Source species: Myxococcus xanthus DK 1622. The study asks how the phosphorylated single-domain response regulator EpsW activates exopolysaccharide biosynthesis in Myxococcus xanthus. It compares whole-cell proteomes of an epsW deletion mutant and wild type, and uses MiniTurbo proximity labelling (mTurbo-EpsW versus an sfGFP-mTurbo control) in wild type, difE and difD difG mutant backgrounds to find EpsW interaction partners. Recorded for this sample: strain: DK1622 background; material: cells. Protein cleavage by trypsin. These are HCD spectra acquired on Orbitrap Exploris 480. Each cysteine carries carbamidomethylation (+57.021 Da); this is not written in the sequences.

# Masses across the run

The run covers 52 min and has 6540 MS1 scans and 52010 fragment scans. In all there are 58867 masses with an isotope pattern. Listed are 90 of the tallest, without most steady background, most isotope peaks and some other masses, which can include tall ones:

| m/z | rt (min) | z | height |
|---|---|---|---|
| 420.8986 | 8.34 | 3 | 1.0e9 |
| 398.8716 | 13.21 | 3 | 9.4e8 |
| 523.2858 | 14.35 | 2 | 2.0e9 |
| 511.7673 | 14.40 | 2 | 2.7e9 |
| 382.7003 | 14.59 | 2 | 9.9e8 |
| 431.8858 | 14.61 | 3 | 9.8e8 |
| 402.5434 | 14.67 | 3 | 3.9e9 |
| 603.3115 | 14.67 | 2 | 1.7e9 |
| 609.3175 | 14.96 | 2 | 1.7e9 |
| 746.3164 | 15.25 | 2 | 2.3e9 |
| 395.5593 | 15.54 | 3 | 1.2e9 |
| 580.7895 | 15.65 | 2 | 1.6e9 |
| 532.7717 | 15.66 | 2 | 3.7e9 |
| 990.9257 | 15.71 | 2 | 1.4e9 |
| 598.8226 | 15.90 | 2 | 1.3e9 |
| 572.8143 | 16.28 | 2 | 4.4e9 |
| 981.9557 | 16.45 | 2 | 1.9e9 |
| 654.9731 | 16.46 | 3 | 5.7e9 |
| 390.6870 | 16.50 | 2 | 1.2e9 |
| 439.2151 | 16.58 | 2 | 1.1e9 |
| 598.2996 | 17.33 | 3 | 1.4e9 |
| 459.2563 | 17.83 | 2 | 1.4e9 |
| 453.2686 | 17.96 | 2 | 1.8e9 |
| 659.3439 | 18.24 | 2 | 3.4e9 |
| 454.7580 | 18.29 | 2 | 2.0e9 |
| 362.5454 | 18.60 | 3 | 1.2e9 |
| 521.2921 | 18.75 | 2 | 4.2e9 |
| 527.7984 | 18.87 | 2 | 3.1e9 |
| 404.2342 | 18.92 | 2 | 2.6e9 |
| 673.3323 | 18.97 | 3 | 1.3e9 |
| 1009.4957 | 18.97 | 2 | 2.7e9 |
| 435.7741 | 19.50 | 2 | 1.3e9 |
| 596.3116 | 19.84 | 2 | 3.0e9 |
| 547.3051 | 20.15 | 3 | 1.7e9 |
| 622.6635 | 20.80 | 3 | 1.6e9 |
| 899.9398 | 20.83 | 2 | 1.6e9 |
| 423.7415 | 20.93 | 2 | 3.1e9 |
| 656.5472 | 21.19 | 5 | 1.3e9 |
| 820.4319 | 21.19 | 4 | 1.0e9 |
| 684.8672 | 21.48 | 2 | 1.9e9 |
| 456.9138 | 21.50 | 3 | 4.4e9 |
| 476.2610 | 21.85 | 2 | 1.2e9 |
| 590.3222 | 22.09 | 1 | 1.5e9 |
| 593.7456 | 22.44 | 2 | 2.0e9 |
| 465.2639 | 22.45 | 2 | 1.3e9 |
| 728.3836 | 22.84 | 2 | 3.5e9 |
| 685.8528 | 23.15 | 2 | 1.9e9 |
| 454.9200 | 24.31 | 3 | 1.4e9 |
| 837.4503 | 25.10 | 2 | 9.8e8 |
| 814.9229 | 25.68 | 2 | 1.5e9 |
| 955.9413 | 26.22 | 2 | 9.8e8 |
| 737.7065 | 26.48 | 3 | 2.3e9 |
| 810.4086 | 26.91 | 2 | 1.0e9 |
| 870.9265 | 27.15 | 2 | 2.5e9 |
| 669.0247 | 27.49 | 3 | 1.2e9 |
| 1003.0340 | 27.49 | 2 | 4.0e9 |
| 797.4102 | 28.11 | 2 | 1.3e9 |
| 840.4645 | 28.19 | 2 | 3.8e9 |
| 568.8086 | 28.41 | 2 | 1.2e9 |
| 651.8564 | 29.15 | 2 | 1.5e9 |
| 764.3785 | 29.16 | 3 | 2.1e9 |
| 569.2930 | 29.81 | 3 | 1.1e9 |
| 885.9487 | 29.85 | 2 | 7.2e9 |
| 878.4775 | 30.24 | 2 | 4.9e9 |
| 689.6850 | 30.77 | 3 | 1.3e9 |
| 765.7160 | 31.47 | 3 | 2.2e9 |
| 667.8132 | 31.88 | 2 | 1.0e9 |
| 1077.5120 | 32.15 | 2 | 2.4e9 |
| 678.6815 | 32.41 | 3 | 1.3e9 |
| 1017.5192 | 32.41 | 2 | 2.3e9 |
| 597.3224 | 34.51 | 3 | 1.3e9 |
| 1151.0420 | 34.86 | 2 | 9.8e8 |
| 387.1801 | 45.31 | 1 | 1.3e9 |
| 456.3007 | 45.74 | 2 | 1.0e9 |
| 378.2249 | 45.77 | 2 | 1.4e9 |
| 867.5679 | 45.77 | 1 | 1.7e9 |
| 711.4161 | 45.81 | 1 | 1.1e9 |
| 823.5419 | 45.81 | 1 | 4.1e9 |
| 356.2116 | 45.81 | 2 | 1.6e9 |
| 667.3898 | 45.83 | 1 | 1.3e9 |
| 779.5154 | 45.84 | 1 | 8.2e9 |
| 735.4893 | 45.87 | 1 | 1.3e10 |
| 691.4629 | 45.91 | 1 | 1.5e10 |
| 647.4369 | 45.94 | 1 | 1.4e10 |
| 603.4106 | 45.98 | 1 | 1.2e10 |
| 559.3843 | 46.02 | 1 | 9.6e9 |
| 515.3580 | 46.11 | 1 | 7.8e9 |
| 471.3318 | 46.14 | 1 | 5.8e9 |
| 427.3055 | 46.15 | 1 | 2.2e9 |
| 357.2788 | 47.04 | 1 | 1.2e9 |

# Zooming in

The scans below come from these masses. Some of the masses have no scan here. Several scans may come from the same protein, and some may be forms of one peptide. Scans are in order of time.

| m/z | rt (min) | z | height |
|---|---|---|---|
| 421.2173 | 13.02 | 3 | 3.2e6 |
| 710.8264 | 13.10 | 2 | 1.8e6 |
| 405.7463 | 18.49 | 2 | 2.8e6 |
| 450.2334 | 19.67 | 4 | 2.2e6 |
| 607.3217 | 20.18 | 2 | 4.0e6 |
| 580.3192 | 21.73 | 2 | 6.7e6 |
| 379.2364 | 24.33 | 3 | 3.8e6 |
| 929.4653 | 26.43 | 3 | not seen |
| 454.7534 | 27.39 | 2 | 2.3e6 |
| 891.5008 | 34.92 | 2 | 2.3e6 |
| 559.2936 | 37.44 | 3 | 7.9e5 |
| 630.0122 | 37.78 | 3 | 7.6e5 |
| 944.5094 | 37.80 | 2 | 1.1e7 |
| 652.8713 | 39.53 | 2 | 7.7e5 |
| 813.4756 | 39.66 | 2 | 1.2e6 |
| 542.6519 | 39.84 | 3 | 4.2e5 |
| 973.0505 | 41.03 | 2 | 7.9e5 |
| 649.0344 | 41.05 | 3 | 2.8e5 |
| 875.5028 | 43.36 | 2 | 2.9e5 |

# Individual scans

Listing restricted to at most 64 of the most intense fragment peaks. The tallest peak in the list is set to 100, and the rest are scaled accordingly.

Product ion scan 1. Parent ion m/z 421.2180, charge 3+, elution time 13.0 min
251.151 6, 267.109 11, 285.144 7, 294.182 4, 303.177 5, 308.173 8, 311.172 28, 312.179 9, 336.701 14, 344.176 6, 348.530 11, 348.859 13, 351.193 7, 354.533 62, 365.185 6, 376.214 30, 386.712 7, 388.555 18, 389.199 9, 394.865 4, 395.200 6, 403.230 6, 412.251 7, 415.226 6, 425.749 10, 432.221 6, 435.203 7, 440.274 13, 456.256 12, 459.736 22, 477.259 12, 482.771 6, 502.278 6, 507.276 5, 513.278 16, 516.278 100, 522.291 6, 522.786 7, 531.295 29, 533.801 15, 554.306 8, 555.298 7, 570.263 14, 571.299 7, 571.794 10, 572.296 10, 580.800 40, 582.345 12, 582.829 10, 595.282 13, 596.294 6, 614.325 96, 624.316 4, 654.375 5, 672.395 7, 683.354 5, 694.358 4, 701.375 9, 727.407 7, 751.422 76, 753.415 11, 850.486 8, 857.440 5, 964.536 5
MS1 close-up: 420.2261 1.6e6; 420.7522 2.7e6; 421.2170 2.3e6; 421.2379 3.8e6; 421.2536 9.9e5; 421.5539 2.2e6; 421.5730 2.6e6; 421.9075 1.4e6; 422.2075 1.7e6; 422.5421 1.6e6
Peak assignments:
403.230  y3
459.736  y7++
507.276  y8-H2O++
516.278  y8++
571.794  y9-H2O++
572.296  y9-H2O++ 13C
580.800  y9++
Proposed sequence: TELTREELDR
ID confidence: good, 90%
Other candidates: none found
Looks chimeric with: SLPNVPVDHKR, 3+, precursor 421.24. Ions: y3 440.274, y4 555.298, y6 751.422, y7 850.486, y8 964.536

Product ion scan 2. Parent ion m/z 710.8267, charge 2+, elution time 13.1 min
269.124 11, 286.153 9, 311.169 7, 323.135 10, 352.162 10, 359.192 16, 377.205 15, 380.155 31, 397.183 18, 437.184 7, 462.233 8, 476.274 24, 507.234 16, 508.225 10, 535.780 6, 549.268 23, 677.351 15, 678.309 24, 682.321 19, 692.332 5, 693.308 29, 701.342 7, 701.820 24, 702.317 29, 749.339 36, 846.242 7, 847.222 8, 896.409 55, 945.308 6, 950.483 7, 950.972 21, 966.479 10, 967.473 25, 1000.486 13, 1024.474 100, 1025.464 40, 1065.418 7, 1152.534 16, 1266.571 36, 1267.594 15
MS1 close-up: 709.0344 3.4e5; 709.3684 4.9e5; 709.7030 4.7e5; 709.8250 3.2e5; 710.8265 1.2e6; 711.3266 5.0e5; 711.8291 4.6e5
Peak assignments:
269.124  b4
286.153  y2-H2O
380.155  b5-NH3
397.183  b5
437.184  b6-NH3
462.233  y4
507.234  b7-H2O
508.225  b7-NH3
549.268  y5
678.309  y6
682.321  y14++
701.820  prec-H2O++
702.317  prec-NH3++
749.339  y7
896.409  y8
1024.474  y10
1152.534  y11
1266.571  y13
Proposed sequence: GPGGQGAFAESSAER
ID confidence: firm, 99%
Other candidates: none found

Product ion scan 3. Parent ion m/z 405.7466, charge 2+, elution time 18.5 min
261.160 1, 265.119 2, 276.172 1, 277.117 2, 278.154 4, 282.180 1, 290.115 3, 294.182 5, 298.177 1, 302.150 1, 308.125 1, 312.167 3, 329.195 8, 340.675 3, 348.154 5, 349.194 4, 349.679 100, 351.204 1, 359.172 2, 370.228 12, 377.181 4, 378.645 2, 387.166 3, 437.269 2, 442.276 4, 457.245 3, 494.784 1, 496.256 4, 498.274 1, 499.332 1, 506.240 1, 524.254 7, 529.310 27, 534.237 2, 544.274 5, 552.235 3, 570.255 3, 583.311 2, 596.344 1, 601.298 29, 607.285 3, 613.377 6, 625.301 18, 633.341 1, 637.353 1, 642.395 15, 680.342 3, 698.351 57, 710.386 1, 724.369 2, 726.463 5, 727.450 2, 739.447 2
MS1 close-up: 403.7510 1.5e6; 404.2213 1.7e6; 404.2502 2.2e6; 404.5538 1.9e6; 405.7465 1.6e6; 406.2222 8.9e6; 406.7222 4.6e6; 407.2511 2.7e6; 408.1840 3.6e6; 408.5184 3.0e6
Peak assignments:
282.180  b3
312.167  y3-NH3
329.195  y3
351.204  b4-H2O
370.228  y7++
442.276  y4
529.310  y5
642.395  y6
739.447  y7
Proposed sequence: APISIPGR
ID confidence: firm, 99%
Other candidates: none found

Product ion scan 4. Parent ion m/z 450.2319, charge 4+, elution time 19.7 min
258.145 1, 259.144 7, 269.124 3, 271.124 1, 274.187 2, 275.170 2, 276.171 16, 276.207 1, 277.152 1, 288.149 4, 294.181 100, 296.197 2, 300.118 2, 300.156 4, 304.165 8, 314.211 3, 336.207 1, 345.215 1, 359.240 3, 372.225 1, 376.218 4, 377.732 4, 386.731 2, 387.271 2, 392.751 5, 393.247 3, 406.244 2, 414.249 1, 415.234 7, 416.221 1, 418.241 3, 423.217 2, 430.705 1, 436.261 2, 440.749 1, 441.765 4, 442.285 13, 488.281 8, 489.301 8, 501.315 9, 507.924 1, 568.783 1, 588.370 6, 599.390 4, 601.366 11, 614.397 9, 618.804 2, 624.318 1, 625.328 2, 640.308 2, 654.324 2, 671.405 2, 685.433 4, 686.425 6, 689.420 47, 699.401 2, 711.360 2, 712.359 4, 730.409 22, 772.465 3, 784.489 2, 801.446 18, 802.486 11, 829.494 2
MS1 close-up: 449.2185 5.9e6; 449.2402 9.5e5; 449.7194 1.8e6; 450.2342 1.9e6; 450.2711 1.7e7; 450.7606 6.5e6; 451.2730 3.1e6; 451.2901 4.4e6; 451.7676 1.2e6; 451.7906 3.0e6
Peak assignments:
259.144  b2-H2O
277.152  b2
418.241  y4
507.924  y15+++
568.783  b11++
618.804  y12++
654.324  y13++
Proposed sequence: LYTLAHGGHGEMLSVGR
ID confidence: good, 90%
Other candidates: none found
Looks chimeric with: VAELELAR, 2+, precursor 450.76. Ions: b3 300.156, y3 359.240, y4 488.281, y5 601.366, y6 730.409, y7 801.446

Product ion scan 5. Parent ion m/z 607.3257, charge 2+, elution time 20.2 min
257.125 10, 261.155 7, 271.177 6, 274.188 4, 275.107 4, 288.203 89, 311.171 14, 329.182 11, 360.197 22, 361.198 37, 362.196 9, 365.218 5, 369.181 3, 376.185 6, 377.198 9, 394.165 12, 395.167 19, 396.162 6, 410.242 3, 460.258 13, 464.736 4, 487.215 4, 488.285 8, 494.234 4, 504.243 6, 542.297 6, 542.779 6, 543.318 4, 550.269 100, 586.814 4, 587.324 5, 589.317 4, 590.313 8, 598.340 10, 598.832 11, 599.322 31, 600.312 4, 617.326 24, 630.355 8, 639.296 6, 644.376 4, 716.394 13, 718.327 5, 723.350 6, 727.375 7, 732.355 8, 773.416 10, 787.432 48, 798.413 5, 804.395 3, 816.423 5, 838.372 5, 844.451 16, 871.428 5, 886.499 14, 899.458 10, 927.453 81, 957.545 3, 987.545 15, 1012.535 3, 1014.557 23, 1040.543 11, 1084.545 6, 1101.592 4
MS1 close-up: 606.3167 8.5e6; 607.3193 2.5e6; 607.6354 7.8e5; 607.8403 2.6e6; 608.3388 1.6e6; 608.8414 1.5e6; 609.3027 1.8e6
Peak assignments:
257.125  b3
274.188  y2
644.376  y5
773.416  y6
844.451  y7
957.545  y8
1014.557  y9
Proposed sequence: AQGLAEQIEVR
ID confidence: tentative, 60%
Other candidates: none found

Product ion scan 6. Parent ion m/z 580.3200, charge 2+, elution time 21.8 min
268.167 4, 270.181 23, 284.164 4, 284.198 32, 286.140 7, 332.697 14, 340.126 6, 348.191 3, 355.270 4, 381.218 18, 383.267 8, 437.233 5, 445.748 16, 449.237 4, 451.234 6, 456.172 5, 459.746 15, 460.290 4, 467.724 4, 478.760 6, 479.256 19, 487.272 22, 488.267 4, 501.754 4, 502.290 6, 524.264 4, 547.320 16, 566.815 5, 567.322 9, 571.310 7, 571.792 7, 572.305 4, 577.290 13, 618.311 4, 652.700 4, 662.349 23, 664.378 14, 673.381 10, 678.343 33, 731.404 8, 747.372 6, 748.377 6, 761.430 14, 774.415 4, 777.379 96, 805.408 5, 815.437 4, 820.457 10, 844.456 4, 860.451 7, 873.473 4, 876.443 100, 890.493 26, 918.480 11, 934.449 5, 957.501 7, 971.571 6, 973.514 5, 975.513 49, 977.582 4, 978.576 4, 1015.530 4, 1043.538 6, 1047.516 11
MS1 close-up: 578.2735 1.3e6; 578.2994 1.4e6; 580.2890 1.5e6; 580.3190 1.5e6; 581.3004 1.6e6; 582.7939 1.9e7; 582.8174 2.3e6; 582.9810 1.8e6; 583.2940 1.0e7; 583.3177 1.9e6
Peak assignments:
284.198  b3
355.270  a4
383.267  b4
460.290  y4
479.256  y9-H2O++
488.267  y9++
547.320  y5
571.310  prec-H2O++
662.349  y6
777.379  y7
876.443  y8
957.501  y9-H2O
975.513  y9
Proposed sequence: ALVVDDSLTAR
ID confidence: firm, 99%
Other candidates: none found

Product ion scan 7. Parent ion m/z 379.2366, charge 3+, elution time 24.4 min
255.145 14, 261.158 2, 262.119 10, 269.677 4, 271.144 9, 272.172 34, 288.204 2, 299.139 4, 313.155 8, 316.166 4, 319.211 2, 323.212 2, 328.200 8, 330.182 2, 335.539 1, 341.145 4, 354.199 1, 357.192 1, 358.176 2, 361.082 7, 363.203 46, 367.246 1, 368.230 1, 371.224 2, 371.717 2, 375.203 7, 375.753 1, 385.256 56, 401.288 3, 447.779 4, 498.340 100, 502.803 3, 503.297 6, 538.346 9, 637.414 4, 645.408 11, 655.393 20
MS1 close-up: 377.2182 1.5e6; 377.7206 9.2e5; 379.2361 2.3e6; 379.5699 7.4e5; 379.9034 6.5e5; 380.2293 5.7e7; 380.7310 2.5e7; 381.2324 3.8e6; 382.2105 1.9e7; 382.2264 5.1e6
Peak assignments:
269.677  y4++
288.204  y2
319.211  y5++
375.753  y6++
401.288  y3
447.779  y8++
502.803  y9-H2O++
503.297  y9-NH3++
538.346  y4
637.414  y5
Proposed sequence: LQGSLVHLLR
ID confidence: good, 90%
Other candidates: none found

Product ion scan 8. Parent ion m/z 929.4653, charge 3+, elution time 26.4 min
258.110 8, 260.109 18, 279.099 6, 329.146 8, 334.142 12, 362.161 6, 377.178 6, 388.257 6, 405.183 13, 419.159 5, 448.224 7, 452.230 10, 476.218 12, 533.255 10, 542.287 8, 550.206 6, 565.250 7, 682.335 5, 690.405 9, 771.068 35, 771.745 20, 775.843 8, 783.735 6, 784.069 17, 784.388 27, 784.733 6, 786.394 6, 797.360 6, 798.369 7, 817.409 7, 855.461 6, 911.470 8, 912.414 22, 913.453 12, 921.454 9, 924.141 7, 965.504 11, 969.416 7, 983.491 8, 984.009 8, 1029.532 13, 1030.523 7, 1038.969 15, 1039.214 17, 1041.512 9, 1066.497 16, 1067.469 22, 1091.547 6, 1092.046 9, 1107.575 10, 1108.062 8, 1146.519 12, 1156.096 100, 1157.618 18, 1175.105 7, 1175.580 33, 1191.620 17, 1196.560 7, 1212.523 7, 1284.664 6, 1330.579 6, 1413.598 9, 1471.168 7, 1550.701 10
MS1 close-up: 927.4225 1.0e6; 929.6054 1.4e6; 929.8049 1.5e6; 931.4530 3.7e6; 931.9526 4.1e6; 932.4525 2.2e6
Peak assignments:
258.110  internal-ADA
329.146  internal-ADAA
334.142  b3
405.183  b4
448.224  a5
476.218  b5
690.405  y6
965.504  y19++
1029.532  y20++
1107.575  y22++
1156.096  y23++
1175.580  y11-H2O
1191.620  y24++
1284.664  y26++
Proposed sequence: FADAAPGVQGQGRPGALSEASEPLFGTR
ID confidence: good, 90%
Other candidates: none found

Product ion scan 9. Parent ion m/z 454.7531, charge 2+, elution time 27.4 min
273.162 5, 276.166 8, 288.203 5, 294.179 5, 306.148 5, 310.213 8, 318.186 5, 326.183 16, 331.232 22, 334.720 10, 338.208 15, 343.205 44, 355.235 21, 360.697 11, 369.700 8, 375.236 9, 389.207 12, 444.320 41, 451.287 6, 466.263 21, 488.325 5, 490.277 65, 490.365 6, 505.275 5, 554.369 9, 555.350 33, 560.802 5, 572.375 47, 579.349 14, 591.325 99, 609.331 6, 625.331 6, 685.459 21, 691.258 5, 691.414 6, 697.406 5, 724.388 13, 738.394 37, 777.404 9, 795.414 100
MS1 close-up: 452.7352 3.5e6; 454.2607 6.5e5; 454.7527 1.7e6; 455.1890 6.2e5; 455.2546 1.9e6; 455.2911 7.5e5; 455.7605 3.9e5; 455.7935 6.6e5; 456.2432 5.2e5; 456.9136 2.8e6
Peak assignments:
326.183  y3-NH3
343.205  y3
360.697  y6-H2O++
369.700  y6++
389.207  y7-H2O++
490.277  y4
591.325  y5
738.394  y6
777.404  y7-H2O
795.414  y7
Proposed sequence: LGFTFPAR
ID confidence: firm, 99%
Other candidates: none found

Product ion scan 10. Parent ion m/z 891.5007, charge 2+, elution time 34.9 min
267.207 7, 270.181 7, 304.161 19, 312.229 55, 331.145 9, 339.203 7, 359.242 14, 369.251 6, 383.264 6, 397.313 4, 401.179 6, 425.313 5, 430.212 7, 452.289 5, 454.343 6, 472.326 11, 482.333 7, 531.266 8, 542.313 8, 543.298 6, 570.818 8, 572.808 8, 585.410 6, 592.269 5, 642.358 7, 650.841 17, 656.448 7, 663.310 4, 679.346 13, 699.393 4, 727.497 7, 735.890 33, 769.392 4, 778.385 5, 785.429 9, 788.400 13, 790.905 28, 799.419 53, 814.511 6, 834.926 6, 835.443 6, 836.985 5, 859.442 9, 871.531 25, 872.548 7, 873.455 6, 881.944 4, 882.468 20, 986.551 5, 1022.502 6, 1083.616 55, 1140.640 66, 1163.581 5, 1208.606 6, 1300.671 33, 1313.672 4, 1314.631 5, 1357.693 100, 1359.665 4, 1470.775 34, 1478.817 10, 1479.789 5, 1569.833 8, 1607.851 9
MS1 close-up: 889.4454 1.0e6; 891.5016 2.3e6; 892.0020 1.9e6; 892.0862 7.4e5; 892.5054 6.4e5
Peak assignments:
270.181  internal-VLG
312.229  b3
331.145  internal-LGC
359.242  y3
369.251  internal-AALL
383.264  internal-LVLG
425.313  b4
430.212  internal-VLGC
454.343  a5
472.326  y4
482.333  b5
542.313  y11++
570.818  y12++
585.410  y5
642.358  b6
650.841  y13++
656.448  y6
679.346  y14++
699.393  b7
727.497  y7
735.890  y15++
785.429  y16++
814.511  y8
871.531  y9
986.551  y10
1083.616  y11
1140.640  y12
1300.671  y13
1357.693  y14
1470.775  y15
1569.833  y16
Proposed sequence: VLVLGCGPDGSAALLLAR
ID confidence: firm, 99%
Other candidates: none found
Looks chimeric with: GTPTHDAEEVSDLIDAYAGSLGGQGGR, 3+, precursor 891.75. Ions: y6 531.266, y9 788.400, y10 859.442, y11 1022.502

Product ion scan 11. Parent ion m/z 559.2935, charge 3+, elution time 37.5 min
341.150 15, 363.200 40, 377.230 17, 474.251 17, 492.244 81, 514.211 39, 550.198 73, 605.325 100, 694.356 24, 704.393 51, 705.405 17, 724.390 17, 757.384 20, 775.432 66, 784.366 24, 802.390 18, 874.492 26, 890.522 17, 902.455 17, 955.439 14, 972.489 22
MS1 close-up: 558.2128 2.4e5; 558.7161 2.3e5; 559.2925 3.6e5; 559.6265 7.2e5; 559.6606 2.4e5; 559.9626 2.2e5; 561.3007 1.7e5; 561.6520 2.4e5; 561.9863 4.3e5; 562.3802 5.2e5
Peak assignments:
363.200  y3
492.244  y4
605.325  y5
704.393  y6
775.432  y7
784.366  b8-H2O
874.492  y8
955.439  b10-NH3
972.489  b10
Proposed sequence: AGSPDQVFVAVLESTR
ID confidence: good, 90%
Other candidates: none found

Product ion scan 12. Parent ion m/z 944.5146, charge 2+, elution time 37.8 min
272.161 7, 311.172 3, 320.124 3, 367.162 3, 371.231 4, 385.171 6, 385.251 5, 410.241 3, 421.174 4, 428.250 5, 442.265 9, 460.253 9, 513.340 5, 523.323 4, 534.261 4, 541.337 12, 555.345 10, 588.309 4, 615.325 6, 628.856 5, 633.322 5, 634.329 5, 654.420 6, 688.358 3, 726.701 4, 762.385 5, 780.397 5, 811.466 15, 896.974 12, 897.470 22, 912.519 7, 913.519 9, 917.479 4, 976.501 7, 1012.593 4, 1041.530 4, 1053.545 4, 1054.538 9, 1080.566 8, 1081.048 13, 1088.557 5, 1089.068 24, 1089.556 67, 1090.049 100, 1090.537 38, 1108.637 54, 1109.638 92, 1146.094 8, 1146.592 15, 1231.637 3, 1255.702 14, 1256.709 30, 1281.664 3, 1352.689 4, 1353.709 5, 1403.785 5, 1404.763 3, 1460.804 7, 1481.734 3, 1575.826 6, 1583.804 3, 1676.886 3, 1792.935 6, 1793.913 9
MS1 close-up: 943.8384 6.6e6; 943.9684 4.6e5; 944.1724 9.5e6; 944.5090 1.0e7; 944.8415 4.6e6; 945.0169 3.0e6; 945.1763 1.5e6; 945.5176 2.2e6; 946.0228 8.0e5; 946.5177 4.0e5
Peak assignments:
385.251  y3
615.325  b6-H2O
633.322  b6
762.385  b7-H2O
780.397  b7
811.466  y7
912.519  y8
913.519  y8 13C
976.501  b9
1108.637  y10
1255.702  y11
Proposed sequence: VLTDGFFPVTPVTELPR
ID confidence: good, 90%
Other candidates: none found
Looks chimeric with: AVVTGLLPEGTPLTEAQVHEVLDAVDR, 3+, precursor 943.84. Ions: b4 371.231, b5 428.250, y4 460.253, b6 541.337, b7 654.420, y6 688.358

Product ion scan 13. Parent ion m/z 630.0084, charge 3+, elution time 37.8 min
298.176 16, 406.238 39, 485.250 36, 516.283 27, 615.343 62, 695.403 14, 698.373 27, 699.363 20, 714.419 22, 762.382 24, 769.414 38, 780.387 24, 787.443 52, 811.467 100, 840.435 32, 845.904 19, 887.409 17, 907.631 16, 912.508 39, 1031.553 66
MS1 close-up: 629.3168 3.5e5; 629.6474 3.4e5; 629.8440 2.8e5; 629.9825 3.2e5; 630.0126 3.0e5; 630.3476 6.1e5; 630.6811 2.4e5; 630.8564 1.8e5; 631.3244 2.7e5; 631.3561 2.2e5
Same neutral mass as scan 12, at another charge and at about the same time. Recurring here: that scan's b7, y7 and y8.
Peak assignments:
298.176  internal-PVT
406.238  y7++
615.343  y5
714.419  y6
762.382  b7-H2O
780.387  b7
811.467  y7
912.508  y8
Proposed sequence: VLTDGFFPVTPVTELPR
ID confidence: good, 90%
Other candidates: none found

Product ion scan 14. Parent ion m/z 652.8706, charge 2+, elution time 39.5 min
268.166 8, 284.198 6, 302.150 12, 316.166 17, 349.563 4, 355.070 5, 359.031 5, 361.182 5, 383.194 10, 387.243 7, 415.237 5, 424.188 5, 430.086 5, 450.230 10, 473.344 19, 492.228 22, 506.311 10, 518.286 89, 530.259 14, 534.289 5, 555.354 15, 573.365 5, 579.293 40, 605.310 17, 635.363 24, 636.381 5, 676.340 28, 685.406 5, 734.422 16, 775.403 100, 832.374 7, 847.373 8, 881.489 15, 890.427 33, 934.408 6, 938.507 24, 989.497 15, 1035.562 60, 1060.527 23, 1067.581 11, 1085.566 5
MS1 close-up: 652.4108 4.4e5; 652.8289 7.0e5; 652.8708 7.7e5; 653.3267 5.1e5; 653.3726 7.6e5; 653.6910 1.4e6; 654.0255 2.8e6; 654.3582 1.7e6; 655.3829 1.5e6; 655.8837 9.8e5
Peak assignments:
302.150  internal-PGF
506.311  y4
518.286  y9++
530.259  internal-PGFVE
734.422  y6
881.489  y7
938.507  y8
1035.562  y9
Proposed sequence: LGVPGFVEFLAR
ID confidence: firm, 99%
Other candidates: none found
Looks chimeric with: IIGIDLGTTNSVVAIMEGR, 3+, precursor 653.69. Ions: b3 284.198, y3 361.182, y4 492.228, y5 605.310

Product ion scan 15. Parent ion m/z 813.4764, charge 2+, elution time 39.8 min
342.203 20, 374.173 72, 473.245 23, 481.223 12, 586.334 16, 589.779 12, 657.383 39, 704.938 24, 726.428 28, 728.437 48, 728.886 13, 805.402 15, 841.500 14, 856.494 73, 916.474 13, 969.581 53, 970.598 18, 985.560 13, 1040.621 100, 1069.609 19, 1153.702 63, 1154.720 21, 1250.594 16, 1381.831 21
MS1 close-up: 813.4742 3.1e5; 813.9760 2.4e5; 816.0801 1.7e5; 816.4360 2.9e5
Peak assignments:
342.203  internal-IEV
374.173  b3
473.245  b4
586.334  b5
728.437  y7
856.494  y8
969.581  y9
1040.621  y10
1153.702  y11
1381.831  y13
Proposed sequence: MIEVIAIQAAQAVLR
ID confidence: firm, 99%
Other candidates: none found

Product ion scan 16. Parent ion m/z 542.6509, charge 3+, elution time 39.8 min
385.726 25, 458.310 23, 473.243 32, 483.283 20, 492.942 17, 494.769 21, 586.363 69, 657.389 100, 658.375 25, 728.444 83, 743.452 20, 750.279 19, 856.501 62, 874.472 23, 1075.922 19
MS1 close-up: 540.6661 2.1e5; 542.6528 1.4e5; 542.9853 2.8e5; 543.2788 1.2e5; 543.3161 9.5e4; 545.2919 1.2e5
Same neutral mass as scan 15, in a different charge state and at about the same time. Shared peaks include scan 15's b4, y7 and y8.
Peak assignments:
458.310  y4
473.243  b4
586.363  y5
728.444  y7
856.501  y8
Proposed sequence: MIEVIAIQAAQAVLR
ID confidence: good, 90%
Other candidates: none found

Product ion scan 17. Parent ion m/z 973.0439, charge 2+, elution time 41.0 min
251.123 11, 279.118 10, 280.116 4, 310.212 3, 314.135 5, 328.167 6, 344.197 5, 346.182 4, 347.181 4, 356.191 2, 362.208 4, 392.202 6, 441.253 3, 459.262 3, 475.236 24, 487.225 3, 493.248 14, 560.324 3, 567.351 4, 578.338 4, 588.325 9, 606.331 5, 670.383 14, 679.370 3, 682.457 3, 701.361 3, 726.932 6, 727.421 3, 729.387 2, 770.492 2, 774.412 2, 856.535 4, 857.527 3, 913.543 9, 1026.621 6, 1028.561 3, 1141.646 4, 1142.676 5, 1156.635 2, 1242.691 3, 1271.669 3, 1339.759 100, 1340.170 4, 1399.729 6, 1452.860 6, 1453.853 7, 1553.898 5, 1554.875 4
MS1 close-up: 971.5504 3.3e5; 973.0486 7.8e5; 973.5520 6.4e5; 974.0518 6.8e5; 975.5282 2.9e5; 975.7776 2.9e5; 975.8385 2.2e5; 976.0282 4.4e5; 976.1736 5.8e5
Peak assignments:
251.123  a2
279.118  b2
310.212  internal-PVL
314.135  internal-PTD
328.167  internal-MLT-H2O
346.182  internal-MLT
392.202  b3
459.262  internal-MLTL
475.236  b4-H2O
493.248  b4
578.338  a5
588.325  b5-H2O
606.331  b5
670.383  y13++
682.457  y6
726.932  y14++
856.535  y8
913.543  y9
1026.621  y10
1141.646  y11
1242.691  y12
1339.759  y13
1452.860  y14
1453.853  y14 13C
1553.898  y15
Proposed sequence: FMLTLPTDLGSSPVLVVR
ID confidence: firm, 99%
Other candidates: none found

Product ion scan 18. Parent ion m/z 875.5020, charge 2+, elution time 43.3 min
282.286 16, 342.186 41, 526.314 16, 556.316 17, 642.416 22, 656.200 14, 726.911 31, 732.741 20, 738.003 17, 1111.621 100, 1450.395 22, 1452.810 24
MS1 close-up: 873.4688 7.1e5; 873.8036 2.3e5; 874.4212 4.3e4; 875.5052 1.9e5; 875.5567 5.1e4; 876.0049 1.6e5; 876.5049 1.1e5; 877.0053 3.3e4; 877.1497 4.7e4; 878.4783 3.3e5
Peak assignments:
342.186  internal-LPM
526.314  b5
556.316  y10++
642.416  y6
726.911  y13++
1111.621  y10
1452.810  y13
Proposed sequence: ALLPMLPADWPLVVSK
ID confidence: good, 90%
Other candidates: none found

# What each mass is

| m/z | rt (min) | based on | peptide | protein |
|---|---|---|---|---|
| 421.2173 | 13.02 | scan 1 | TELTREELDR | Heat shock protein 70 family protein (Q1D1K1) |
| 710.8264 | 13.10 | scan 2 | GPGGQGAFAESSAER | topB |
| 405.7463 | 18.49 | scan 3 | APISIPGR | Heat shock protein 70 family protein (Q1D1K1) |
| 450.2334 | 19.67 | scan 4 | LYTLAHGGHGEMLSVGR | topB |
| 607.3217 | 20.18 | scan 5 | AQGLAEQIEVR (uncertain) | Methyltransferase domain-containing protein (Q1D7I2), if the peptide is right |
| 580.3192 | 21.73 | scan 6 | ALVVDDSLTAR | histidine kinase (Q1CZK9) |
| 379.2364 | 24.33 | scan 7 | LQGSLVHLLR | histidine kinase (Q1CZK9) |
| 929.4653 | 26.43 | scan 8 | FADAAPGVQGQGRPGALSEASEPLFGTR | topB |
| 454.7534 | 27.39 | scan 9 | LGFTFPAR | Methyltransferase domain-containing protein (Q1D7I2) |
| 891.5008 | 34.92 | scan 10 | VLVLGCGPDGSAALLLAR | Methyltransferase domain-containing protein (Q1D7I2) |
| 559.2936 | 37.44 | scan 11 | AGSPDQVFVAVLESTR | diguanylate cyclase (Q1D632) |
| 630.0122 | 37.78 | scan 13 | VLTDGFFPVTPVTELPR | Heat shock protein 70 family protein (Q1D1K1) |
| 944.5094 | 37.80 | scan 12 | VLTDGFFPVTPVTELPR | Heat shock protein 70 family protein (Q1D1K1) |
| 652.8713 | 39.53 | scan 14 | LGVPGFVEFLAR | topB |
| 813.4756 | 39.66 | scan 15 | MIEVIAIQAAQAVLR | diguanylate cyclase (Q1D632) |
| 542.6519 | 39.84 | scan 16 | MIEVIAIQAAQAVLR | diguanylate cyclase (Q1D632) |
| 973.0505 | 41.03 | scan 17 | FMLTLPTDLGSSPVLVVR | histidine kinase (Q1CZK9) |
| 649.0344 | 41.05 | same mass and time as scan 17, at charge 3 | FMLTLPTDLGSSPVLVVR | histidine kinase (Q1CZK9) |
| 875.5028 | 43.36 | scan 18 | ALLPMLPADWPLVVSK | topB |

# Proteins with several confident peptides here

- Scans 1, 3, 12 and 13: 3 peptides of Heat shock protein 70 family protein (MXAN_5322, Q1D1K1). These scans cover residues 312-319 and 330-356 of its 620 residues.
- Scans 2, 4, 8, 14 and 18: 5 peptides of ATP-dependent DNA helicase RecQ (topB, Q1DEW9). These scans cover residues 59-74, 172-188, 682-696, 721-748 and 945-956 of its 1560 residues.
- Scans 6, 7 and 17: 3 peptides of histidine kinase (MXAN_6029, Q1CZK9). These scans cover residues 304-313, 438-455 and 591-601 of its 714 residues.
- Scans 9 and 10: 2 peptides of Methyltransferase domain-containing protein (MXAN_3190, Q1D7I2). These scans cover residues 43-60 and 139-146 of its 256 residues. Scan 5 may belong here too.
- Scans 11, 15 and 16: 2 peptides of diguanylate cyclase (MXAN_3705, Q1D632). These scans cover residues 376-391 and 508-522 of its 710 residues.